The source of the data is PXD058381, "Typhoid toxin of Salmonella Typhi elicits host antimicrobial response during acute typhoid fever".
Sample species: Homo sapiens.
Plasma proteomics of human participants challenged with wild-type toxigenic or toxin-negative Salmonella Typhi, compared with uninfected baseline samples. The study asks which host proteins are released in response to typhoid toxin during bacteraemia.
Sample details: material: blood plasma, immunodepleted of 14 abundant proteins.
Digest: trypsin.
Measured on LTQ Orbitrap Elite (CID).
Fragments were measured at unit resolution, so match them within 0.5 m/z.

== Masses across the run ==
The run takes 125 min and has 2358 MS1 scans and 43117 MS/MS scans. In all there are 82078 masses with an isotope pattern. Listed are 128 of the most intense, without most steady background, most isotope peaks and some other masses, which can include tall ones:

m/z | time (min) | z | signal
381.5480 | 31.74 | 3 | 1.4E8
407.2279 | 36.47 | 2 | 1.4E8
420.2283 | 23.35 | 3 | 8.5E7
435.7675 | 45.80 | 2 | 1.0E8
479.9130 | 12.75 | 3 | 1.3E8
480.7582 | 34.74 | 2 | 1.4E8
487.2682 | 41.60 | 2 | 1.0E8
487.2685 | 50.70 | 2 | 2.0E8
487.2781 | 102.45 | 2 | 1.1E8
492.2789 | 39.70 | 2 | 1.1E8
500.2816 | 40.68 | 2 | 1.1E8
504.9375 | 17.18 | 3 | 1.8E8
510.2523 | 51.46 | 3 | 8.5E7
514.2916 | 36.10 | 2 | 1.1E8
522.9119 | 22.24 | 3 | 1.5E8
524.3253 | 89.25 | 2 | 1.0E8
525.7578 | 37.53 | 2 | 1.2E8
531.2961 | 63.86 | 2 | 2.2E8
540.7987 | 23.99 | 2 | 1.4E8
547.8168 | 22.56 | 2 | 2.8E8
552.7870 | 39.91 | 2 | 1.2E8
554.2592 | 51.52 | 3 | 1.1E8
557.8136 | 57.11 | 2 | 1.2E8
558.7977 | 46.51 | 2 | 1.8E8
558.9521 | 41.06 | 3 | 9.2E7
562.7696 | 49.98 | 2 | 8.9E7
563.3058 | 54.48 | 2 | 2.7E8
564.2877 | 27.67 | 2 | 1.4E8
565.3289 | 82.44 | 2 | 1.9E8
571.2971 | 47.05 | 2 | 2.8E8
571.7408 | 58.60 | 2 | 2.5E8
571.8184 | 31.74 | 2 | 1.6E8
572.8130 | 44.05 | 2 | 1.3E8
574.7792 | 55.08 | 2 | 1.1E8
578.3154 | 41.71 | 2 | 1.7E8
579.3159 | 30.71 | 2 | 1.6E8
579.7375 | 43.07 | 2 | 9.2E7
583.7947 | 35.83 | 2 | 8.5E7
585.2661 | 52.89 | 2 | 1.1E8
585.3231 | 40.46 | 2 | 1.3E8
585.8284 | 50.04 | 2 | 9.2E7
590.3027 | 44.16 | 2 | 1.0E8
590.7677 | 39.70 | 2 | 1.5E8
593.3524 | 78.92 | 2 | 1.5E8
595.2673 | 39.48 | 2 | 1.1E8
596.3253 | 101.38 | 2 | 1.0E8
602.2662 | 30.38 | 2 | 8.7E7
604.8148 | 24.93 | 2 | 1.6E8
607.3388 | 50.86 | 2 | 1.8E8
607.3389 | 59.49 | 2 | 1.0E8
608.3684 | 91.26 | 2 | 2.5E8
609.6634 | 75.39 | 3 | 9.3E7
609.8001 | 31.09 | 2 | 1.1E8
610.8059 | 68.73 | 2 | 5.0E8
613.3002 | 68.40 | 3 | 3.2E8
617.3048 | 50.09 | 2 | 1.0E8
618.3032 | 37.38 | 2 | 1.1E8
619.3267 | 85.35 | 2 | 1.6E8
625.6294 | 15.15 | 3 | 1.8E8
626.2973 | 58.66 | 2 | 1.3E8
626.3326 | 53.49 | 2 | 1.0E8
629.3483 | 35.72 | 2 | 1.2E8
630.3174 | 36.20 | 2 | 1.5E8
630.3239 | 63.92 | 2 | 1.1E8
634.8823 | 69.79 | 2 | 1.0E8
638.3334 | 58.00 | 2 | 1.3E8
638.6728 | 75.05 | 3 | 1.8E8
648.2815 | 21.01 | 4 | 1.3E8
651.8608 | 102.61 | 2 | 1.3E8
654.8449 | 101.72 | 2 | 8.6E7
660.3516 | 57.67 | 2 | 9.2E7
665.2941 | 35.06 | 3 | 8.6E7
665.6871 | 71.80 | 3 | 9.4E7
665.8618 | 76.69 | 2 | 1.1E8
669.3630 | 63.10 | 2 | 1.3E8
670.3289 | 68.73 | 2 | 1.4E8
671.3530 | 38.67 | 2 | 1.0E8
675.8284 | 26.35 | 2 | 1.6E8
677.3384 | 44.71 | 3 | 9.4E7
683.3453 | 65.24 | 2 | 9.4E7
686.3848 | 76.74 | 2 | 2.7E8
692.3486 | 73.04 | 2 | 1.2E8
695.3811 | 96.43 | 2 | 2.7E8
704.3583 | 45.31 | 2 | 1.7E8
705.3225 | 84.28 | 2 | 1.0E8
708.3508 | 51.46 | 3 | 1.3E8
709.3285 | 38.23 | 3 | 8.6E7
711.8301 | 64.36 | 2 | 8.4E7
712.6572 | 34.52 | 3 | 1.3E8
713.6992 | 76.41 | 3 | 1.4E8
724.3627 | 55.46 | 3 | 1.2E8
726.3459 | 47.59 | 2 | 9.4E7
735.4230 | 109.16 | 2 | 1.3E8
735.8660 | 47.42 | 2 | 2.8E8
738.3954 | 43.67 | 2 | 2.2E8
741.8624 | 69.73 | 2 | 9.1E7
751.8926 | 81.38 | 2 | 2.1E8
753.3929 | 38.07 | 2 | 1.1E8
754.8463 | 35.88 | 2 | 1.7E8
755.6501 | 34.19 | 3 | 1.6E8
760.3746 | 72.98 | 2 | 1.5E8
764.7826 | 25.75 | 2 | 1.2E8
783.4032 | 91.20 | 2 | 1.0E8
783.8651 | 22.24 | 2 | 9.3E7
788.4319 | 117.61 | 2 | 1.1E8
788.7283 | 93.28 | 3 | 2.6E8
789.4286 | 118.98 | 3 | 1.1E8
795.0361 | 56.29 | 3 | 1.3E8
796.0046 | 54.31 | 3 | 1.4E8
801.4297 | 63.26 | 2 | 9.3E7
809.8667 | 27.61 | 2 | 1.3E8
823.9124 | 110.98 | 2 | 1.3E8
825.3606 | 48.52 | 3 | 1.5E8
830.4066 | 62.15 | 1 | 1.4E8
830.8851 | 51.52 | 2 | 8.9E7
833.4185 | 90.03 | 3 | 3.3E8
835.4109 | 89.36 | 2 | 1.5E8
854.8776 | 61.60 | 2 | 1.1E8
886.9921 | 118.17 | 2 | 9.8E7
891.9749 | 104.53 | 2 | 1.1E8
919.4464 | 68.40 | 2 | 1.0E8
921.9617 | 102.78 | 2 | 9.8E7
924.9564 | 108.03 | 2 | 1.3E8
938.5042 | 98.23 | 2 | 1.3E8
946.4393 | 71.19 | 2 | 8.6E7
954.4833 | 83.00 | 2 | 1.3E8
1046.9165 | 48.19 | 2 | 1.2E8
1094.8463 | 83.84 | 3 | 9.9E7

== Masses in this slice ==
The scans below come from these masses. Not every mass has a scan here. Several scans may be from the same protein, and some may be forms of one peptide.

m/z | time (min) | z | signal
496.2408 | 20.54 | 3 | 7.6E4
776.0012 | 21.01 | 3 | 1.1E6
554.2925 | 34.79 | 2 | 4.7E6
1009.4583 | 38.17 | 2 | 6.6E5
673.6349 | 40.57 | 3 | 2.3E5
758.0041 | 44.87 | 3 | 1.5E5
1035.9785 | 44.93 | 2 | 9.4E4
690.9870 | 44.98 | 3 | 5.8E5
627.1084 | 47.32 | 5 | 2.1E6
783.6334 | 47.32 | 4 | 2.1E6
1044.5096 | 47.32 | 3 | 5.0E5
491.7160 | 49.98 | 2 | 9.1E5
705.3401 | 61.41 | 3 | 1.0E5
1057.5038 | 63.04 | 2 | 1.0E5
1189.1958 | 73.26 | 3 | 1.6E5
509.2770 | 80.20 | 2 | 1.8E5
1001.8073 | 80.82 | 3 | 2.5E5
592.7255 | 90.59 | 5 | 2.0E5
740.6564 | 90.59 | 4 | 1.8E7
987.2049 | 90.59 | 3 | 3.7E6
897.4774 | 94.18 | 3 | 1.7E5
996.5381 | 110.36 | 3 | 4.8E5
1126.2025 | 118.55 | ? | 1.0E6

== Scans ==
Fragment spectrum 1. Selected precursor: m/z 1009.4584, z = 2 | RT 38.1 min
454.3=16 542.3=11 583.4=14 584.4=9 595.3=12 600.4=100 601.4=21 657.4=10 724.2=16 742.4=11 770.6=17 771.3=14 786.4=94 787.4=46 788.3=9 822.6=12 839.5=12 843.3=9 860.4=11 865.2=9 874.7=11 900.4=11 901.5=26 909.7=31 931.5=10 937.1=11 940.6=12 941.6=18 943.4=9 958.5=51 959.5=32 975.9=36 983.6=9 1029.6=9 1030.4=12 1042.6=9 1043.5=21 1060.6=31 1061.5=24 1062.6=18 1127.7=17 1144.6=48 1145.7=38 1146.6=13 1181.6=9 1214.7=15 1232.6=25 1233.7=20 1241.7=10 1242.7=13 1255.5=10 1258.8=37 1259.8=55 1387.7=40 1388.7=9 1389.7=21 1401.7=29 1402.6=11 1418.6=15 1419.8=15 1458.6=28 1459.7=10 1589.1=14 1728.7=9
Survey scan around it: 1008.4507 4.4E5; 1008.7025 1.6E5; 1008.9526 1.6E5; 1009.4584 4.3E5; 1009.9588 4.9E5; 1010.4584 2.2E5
Matched peaks:
mz,ion
542.3,b5-H2O
583.4,y5-NH3
600.4,y5
601.4,y5 iso1
742.4,b7-H2O
786.4,y7
787.4,y7 iso1
901.5,y8
909.7,y16++
958.5,y9
959.5,y9 iso1
1043.5,b9-NH3
1060.6,b9
1061.5,b9 iso1
1144.6,y10
1145.7,y10 iso1
1214.7,b11-H2O
1232.6,b11
1233.7,b11 iso1
1241.7,y11-NH3
1258.8,y11
1387.7,y12
1388.7,y12 iso1
1401.7,b13-NH3
1402.6,b13-NH3 iso1
1418.6,b13
1458.6,y13
1459.7,y13 iso1
Call: SLTEEAENWGDGEPNNKK
Conf.: very high

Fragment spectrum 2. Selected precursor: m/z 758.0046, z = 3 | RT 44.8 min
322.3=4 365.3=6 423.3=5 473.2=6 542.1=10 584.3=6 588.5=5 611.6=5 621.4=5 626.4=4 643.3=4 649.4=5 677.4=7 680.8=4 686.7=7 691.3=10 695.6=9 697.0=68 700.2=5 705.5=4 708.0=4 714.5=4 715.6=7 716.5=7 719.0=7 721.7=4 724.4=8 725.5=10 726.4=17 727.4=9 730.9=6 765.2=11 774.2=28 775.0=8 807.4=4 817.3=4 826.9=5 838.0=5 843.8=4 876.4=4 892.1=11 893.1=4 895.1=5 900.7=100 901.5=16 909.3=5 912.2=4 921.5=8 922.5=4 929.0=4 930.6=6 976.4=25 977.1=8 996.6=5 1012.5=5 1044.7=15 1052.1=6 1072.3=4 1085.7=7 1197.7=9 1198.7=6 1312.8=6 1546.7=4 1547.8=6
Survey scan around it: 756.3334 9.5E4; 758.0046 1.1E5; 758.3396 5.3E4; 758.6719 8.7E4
Matched peaks:
mz,ion
322.3,b3
473.2,b4
621.4,y4
697.0,y16+++
724.4,b12-H2O++
725.5,y11++
726.4,b6
727.4,b6 iso1
765.2,y12-H2O++
774.2,y12++
807.4,y6
900.7,y14++
921.5,y7
922.5,y7 iso1
976.4,y15++
1044.7,y16++
1197.7,y9
1198.7,y9 iso1
1312.8,y10
1546.7,y12
Call: AIHC[+47.9847]PRPHDFENGEYWPR
Conf.: high

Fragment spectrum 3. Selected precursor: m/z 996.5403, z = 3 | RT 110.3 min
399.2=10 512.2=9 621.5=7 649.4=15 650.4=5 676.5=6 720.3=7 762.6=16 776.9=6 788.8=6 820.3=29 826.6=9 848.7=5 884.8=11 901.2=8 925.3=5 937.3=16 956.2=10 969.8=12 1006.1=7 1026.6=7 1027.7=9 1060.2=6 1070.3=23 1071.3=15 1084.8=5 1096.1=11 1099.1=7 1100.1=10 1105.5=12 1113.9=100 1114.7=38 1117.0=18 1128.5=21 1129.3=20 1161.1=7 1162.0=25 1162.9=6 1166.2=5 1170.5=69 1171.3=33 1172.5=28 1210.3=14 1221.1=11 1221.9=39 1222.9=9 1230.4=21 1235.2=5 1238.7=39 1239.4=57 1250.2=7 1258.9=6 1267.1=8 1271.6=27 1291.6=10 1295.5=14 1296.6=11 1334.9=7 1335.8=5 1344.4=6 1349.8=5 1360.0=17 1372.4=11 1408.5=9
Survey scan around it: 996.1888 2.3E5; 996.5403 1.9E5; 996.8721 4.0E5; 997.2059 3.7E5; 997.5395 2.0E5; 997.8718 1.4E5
Matched peaks:
mz,ion
399.2,b3
512.2,b4
649.4,b5
650.4,b5 iso1
676.5,y11++
762.6,b6
820.3,y14++ or y22-H2O+++
884.8,y15++
969.8,y17++
1026.6,y18++
1070.3,y19++
1113.9,y20++
1161.1,y21-H2O++
1170.5,y21++
1295.5,y23++
1349.8,b12
1360.0,y24++
Call: [+27.9949]-LQELHLSSNGLESLSPEFLRPVPQLR
Conf.: high

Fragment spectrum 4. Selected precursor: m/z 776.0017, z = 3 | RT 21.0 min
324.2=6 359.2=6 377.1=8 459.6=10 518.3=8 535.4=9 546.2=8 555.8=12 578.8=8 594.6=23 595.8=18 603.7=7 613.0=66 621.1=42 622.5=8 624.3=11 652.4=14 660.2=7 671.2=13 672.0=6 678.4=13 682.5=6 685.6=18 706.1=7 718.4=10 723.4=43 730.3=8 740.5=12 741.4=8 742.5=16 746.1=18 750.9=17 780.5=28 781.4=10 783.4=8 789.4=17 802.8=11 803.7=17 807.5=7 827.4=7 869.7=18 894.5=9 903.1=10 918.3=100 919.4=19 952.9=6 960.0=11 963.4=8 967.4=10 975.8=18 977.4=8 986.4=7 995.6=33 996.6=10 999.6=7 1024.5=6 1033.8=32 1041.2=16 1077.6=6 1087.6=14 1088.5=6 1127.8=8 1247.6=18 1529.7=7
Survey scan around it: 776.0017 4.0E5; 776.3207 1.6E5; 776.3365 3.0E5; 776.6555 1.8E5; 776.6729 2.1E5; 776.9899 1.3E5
Matched peaks:
mz,ion
546.2,y9++
603.7,y10++
718.4,b6
723.4,b13++
977.4,y8-NH3
Call: SEDC[+57.0215]ILSLDSDPLLEM[+15.9949]KDDD
Conf.: low

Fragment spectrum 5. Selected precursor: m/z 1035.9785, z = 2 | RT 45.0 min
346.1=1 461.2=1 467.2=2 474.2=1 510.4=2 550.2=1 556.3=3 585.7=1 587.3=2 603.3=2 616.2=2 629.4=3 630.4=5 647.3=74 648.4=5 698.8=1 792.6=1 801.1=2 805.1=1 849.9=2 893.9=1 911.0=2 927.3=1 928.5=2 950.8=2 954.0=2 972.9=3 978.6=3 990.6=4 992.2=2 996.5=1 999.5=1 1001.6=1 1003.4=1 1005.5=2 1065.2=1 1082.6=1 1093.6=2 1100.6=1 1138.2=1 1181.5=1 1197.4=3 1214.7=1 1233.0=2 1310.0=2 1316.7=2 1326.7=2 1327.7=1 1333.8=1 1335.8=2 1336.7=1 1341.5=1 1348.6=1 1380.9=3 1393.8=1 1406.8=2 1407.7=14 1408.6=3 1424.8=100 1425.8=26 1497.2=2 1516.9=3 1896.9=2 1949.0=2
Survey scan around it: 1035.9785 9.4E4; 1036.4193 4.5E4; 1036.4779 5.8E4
Matched peaks:
mz,ion
629.4,y5-H2O
630.4,y5-NH3
647.3,y5
648.4,y5 iso1
978.6,b9
1407.7,b13-NH3
1408.6,b13-NH3 iso1
1424.8,b13
1425.8,b13 iso1
Call: RFLC[+57.0215]TGGVSPYADPNTC[+57.0215]R
Conf.: very high

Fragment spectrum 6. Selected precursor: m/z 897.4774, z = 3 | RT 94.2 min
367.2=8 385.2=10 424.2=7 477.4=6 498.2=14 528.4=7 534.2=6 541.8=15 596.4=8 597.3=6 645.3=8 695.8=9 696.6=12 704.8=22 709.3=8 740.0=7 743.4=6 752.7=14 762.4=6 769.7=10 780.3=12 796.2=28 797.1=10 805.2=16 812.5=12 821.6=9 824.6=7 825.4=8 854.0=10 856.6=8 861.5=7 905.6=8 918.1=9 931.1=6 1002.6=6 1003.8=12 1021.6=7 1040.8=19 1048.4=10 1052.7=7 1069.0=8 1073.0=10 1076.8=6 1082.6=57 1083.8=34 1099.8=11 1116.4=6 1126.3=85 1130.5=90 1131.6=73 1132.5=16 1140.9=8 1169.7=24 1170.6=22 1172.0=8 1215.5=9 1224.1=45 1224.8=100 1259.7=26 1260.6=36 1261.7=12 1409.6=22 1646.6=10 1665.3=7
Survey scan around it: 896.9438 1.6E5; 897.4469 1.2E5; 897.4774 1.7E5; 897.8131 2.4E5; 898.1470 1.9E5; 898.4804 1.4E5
Matched peaks:
mz,ion
541.8,y9++
596.4,y5
695.8,b13-H2O++
704.8,b13++
709.3,y6
752.7,b14-H2O++ or b14-NH3++
805.2,b15++
821.6,b7
856.6,y7
918.1,b17++
1048.4,b19++
1082.6,y9
1083.8,y9 iso1
1126.3,b20++
1169.7,y10
1170.6,y10 iso1
1224.1,b22++
Call: LQELHLSSNGLESLSPEFLRPVPQ
Conf.: high

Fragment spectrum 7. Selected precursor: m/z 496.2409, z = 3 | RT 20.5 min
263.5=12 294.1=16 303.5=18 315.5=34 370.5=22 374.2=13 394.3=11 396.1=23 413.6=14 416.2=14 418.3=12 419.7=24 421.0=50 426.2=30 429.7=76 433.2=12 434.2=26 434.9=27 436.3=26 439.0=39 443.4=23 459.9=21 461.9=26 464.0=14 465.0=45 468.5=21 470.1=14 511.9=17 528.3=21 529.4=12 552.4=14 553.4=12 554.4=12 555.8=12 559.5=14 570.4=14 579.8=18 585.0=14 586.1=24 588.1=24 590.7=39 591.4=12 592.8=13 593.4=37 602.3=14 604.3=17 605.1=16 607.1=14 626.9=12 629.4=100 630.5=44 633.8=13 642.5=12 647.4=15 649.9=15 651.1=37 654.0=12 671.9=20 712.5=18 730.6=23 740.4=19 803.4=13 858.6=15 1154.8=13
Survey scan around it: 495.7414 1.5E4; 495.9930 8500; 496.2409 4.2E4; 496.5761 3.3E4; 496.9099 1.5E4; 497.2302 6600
Matched peaks:
mz,ion
315.5,y5++
396.1,y9+++
421.0,b7-H2O++
429.7,b7++
443.4,y7++
465.0,b4
511.9,y8++
593.4,y9++
602.3,b5
629.4,y5
630.5,y5 iso1
651.1,y10++
858.6,b7
Call: [+27.9949]-GTDYHKQPWQAK
Conf.: high

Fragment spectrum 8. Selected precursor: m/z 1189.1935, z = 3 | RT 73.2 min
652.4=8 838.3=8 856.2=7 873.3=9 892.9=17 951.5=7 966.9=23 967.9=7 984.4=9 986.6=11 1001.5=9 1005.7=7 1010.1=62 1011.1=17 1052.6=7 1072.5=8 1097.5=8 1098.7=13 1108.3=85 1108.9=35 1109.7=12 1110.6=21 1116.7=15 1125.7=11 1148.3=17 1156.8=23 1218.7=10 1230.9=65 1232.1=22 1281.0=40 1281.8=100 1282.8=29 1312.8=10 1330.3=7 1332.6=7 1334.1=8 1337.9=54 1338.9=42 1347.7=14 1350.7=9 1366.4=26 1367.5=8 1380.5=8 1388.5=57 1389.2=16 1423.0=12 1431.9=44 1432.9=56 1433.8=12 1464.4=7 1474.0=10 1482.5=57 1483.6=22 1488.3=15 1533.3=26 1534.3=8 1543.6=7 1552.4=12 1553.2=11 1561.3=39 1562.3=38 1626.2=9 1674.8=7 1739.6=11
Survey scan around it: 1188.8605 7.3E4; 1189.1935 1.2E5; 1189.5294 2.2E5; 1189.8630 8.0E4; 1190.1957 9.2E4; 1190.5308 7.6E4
Matched peaks:
mz,ion
652.4,y5
873.3,b9-H2O
966.9,y16++
984.4,y8
986.6,b10-H2O
1001.5,y17-H2O++
1010.1,y17++
1097.5,y9
1108.3,y19++
1218.7,b12-H2O
1230.9,y21++
1281.8,y22++
1332.6,b13-H2O
1337.9,y23++
1347.7,y11
1350.7,b13
1388.5,y24++
1431.9,y25++
1482.5,y26++
1533.3,y27++
1626.2,y29++
Call: VTNEGTTSTLTMNPVSFGN[+0.9840]EHSYLC[+57.0215]TATC[+57.0215]ESR
Conf.: low
Runners-up: VTNEGTTSTLTMNPVSFGNEHSYLC[+57.0215]TATC[+57.0215]ESR at M+1 (very low)
Either deamidation, or the instrument picked a heavier isotope.

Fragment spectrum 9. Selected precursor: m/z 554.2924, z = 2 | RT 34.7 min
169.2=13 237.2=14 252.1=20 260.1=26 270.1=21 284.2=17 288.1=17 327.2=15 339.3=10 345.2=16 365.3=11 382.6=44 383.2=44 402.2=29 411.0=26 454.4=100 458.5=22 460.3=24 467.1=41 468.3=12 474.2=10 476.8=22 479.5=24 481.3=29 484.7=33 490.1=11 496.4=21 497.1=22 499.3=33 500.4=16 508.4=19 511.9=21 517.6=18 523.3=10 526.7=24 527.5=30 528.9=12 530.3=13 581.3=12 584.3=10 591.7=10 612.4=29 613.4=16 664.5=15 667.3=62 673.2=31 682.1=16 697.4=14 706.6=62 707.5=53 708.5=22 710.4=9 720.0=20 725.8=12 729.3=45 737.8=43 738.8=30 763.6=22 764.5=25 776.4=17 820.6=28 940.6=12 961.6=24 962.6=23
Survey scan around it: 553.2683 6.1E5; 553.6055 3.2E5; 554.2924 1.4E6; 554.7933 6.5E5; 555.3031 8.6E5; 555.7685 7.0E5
Matched peaks:
mz,ion
260.1,a3
270.1,b3-H2O
284.2,y2
288.1,b3
327.2,b4-H2O
345.2,b4
365.3,y3-H2O
382.6,y7++
383.2,y3
402.2,b5
411.0,y8++
454.4,y9++
481.3,b6-H2O
496.4,y4
499.3,b6
511.9,y10++
612.4,b7
706.6,y6
763.6,y7
820.6,y8
961.6,b10
Call: [+27.9949]-GDSGGPLIVHK
Conf.: high

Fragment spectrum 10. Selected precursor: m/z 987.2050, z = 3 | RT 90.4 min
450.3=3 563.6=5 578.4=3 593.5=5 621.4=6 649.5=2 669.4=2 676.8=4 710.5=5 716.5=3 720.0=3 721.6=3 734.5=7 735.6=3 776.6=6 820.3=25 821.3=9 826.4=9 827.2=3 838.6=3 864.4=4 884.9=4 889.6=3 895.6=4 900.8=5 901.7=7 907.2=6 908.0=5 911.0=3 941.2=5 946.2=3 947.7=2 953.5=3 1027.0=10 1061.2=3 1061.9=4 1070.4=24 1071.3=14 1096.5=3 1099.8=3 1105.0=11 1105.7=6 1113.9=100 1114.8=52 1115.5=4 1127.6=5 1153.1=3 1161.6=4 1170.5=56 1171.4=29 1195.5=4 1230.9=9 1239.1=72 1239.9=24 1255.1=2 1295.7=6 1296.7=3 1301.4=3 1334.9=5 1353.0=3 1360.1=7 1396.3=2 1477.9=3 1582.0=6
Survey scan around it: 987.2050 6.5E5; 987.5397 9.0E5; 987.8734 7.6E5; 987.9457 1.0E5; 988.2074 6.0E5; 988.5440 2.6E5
Compared with scan 3, the neutral mass is about 28.01 Da lighter. Recurring here: that scan's y18++, y19++, y20++ and y21++. Moved by the same mass: scan 3's b5 to 621.4, b6 to 734.5.
Matched peaks:
mz,ion
621.4,b5
716.5,b6-H2O
734.5,b6
735.6,b6 iso1
776.6,y13++
820.3,y14++ or y22-H2O+++
826.4,y22+++
941.2,y16++
1027.0,y18++
1070.4,y19++
1105.0,y20-H2O++ or y20-NH3++
1113.9,y20++
1170.5,y21++
1239.1,y22++
1334.9,y11-NH3
Call: LQELHLSSNGLESLSPEFLRPVPQLR
Conf.: very high

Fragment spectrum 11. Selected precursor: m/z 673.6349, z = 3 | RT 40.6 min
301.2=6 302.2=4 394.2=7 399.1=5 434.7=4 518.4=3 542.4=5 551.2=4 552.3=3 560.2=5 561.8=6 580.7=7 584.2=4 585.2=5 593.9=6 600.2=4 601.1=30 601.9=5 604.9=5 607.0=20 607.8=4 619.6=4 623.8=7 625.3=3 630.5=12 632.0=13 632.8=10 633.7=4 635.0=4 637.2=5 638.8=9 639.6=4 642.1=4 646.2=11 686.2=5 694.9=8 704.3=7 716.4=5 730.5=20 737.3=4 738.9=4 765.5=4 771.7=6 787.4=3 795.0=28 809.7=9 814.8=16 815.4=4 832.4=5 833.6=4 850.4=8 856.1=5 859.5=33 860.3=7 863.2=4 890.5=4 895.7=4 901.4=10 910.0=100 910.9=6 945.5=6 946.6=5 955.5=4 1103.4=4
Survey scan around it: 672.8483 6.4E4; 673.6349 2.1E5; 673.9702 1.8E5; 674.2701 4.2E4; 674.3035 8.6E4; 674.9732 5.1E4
Matched peaks:
mz,ion
560.2,b5
601.1,y5 or y16-H2O+++
607.0,y16+++
630.5,y11++
638.8,y17-H2O+++
694.9,y12++
730.5,y6 or y13++
787.4,y7
795.0,y14++
859.5,y15++
910.0,y16++
Call: SLTEEAENWGDGEPNN[+0.9840]KK
Conf.: low
Runners-up: SLTEEAENWGDGEPN[+0.9840]NKK (very low)
Positional isomers that this scan does not fully resolve.

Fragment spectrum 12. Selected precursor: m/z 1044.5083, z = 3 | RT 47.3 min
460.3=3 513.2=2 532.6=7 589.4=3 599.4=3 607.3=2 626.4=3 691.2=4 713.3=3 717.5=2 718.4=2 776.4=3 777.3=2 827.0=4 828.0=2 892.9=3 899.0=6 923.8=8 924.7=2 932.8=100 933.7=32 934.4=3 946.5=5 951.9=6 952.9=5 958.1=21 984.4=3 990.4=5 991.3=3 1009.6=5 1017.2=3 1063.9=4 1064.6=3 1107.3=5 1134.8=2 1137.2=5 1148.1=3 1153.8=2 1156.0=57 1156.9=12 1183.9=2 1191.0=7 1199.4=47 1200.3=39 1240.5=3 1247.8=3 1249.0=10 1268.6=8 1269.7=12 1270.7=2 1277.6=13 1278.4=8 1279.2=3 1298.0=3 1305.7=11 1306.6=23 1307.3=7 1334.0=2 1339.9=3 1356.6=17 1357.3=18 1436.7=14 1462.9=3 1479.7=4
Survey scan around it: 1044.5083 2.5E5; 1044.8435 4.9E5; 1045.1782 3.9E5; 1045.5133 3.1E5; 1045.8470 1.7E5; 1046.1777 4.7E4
Matched peaks:
mz,ion
776.4,y14++
932.8,y17++
958.1,y27+++
1064.6,b10-H2O
1156.0,y21++
1199.4,y22++
1249.0,y23++
1268.6,b12
1277.6,y24++
1305.7,y25++
1356.6,y26++
1436.7,y27++
1479.7,b14
Call: FLC[+57.0215]TGGVSPYADPNTC[+57.0215]RGDSGGPLIVHKR
Conf.: very high

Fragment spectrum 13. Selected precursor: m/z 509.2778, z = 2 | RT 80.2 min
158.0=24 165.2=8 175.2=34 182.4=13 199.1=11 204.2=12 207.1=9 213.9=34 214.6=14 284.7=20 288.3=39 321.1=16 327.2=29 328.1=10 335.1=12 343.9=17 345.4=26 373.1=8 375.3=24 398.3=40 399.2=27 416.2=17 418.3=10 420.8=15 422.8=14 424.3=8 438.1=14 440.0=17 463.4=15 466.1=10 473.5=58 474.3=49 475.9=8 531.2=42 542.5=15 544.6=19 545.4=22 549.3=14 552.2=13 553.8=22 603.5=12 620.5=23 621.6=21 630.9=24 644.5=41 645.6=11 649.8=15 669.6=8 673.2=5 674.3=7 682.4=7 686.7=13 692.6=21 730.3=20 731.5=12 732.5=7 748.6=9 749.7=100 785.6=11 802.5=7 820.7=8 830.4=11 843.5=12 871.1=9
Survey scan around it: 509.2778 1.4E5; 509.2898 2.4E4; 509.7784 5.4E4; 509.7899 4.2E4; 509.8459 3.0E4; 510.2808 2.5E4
Matched peaks:
mz,ion
175.2,y1
199.1,b2
288.3,y2
327.2,b4
345.4,y3
398.3,b5
473.5,y4
545.4,b6
620.5,y5
673.2,b7
674.3,y6-NH3
730.3,b8
748.6,y7
802.5,y8-NH3
843.5,b9
Call: [+27.9949]-VAAGAFQGLR
Conf.: high

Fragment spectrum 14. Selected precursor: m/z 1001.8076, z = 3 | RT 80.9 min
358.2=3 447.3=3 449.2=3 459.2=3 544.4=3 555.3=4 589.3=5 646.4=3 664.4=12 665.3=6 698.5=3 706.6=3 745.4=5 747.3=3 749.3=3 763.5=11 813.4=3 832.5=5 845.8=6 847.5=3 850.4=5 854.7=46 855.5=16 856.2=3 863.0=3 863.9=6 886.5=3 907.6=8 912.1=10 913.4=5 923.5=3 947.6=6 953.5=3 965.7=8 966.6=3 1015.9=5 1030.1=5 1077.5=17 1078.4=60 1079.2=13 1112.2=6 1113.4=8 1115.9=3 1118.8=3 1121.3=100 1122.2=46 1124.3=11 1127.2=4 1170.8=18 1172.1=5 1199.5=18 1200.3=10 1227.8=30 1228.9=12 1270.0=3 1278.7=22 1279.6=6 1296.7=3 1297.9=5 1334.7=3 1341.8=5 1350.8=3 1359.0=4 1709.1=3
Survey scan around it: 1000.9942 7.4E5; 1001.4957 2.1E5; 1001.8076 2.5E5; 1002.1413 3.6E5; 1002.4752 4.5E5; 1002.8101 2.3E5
Matched peaks:
mz,ion
449.2,b3
589.3,b5-H2O
646.4,b6-H2O
664.4,b6
665.3,b6 iso1
698.5,y13++
706.6,y6
749.3,y14++
763.5,y7 or b7
832.5,b8-H2O
850.4,b8
854.7,y16++
907.6,y9
912.1,y17++
1077.5,y20++
1121.3,y21++ or b21++
1170.8,y22++
1199.5,y23++
1227.8,y24++
1296.7,b12
Call: [+27.9949]-FLC[+57.0215]TGGVSPYADPNTC[+57.0215]RGDSGGPLIVHK
Conf.: high

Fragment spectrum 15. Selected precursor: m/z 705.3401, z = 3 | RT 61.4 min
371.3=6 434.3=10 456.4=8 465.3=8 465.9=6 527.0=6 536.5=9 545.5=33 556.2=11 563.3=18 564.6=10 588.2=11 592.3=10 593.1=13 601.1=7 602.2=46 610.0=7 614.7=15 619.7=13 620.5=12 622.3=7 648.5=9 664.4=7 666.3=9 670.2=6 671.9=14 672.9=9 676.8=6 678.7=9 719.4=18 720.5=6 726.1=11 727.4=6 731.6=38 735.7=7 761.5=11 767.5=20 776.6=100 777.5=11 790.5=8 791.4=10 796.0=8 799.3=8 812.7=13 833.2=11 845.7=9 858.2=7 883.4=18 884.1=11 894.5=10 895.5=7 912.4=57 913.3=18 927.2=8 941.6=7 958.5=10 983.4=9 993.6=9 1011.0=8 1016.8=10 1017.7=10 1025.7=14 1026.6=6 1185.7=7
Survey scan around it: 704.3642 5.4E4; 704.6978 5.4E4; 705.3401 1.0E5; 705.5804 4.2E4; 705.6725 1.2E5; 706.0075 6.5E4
Matched peaks:
mz,ion
434.3,y4
465.3,b8++
536.5,b9-H2O++
545.5,b9++
563.3,y5 or b5
593.1,b10-H2O++ or y10++
602.2,b10++
664.4,y6
719.4,b6
720.5,b6 iso1
726.1,b12++
767.5,b13-H2O++ or y13-H2O++
776.6,y13++ or b13++
833.2,y14++
883.4,y15++
912.4,y8
913.3,y8 iso1
Call: YGQTIRPIC[+57.0215]LPC[+47.9847]TEGTTR
Conf.: moderate

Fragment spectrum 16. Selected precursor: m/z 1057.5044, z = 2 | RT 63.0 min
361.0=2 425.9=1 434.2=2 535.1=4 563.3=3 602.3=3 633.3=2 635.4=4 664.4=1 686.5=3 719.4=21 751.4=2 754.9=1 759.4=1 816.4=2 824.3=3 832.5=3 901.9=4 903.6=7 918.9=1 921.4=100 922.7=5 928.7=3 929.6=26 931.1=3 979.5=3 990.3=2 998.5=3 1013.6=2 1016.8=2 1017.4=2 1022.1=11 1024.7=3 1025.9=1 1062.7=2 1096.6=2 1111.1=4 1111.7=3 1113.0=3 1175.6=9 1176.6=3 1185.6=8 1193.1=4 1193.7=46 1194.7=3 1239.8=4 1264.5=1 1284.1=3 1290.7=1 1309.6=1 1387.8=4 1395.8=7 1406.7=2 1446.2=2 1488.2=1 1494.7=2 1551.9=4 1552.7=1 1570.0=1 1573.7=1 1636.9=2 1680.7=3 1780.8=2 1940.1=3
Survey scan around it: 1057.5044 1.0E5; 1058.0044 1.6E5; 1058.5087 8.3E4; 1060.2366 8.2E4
Matched peaks:
mz,ion
434.2,y4
664.4,y6
719.4,b6
824.3,y7
903.6,y8-H2O
921.4,y8
929.6,b8
1175.6,b10-H2O
1185.6,y10
1193.7,b10
1194.7,b10 iso1
1290.7,b11
1395.8,y12
1680.7,b14
1940.1,b17
Call: YGQTIRPIC[+47.9847]LPC[+57.0215]TEGTTR
Conf.: high

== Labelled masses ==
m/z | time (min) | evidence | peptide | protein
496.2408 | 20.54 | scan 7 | [+27.9949]-GTDYHKQPWQAK | CFB
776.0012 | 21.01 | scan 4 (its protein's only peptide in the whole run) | SEDC[+57.0215]ILSLDSDPLLEM[+15.9949]KDDD (only a guess) | WAPL, if the peptide is right (rests on one peptide)
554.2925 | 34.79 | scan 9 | [+27.9949]-GDSGGPLIVHK | CFB
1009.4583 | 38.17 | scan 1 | SLTEEAENWGDGEPNNKK | SELL
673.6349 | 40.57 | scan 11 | SLTEEAENWGDGEPNN[+0.9840]KK (site uncertain) | SELL
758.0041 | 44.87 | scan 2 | AIHC[+47.9847]PRPHDFENGEYWPR | CFB
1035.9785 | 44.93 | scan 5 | RFLC[+57.0215]TGGVSPYADPNTC[+57.0215]R | CFB
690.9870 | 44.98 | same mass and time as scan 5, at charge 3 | RFLC[+57.0215]TGGVSPYADPNTC[+57.0215]R | CFB
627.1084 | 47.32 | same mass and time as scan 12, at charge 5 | FLC[+57.0215]TGGVSPYADPNTC[+57.0215]RGDSGGPLIVHKR | CFB
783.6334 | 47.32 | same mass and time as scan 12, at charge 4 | FLC[+57.0215]TGGVSPYADPNTC[+57.0215]RGDSGGPLIVHKR | CFB
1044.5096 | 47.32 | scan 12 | FLC[+57.0215]TGGVSPYADPNTC[+57.0215]RGDSGGPLIVHKR | CFB
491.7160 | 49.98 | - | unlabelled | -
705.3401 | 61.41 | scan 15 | YGQTIRPIC[+57.0215]LPC[+47.9847]TEGTTR (uncertain) | CFB, if the peptide is right
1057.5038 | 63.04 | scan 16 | YGQTIRPIC[+47.9847]LPC[+57.0215]TEGTTR | CFB
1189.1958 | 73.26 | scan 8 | VTNEGTTSTLTMNPVSFGN[+0.9840]EHSYLC[+57.0215]TATC[+57.0215]ESR (uncertain) | VCAM1
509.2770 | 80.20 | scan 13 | [+27.9949]-VAAGAFQGLR | LRG1
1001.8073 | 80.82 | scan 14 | [+27.9949]-FLC[+57.0215]TGGVSPYADPNTC[+57.0215]RGDSGGPLIVHK | CFB
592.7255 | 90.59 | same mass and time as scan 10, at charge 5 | LQELHLSSNGLESLSPEFLRPVPQLR | LRG1
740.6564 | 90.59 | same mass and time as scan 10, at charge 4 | LQELHLSSNGLESLSPEFLRPVPQLR | LRG1
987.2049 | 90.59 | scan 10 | LQELHLSSNGLESLSPEFLRPVPQLR | LRG1
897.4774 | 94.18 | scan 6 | LQELHLSSNGLESLSPEFLRPVPQ | LRG1
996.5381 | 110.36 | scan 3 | [+27.9949]-LQELHLSSNGLESLSPEFLRPVPQLR | LRG1
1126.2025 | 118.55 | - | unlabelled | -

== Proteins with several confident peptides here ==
- Scans 2, 5, 7, 9, 12, 14 and 16: 7 peptides of Complement factor B (CFB, P00751). These scans cover residues 100-117, 487-498, 588-605 and 679-708 of its 764 residues. Scan 15 may belong here too.
- Scans 3, 6, 10 and 13: 3 peptides of Leucine-rich alpha-2-glycoprotein (LRG1, P02750). These scans cover residues 94-119 and 251-260 of its 347 residues.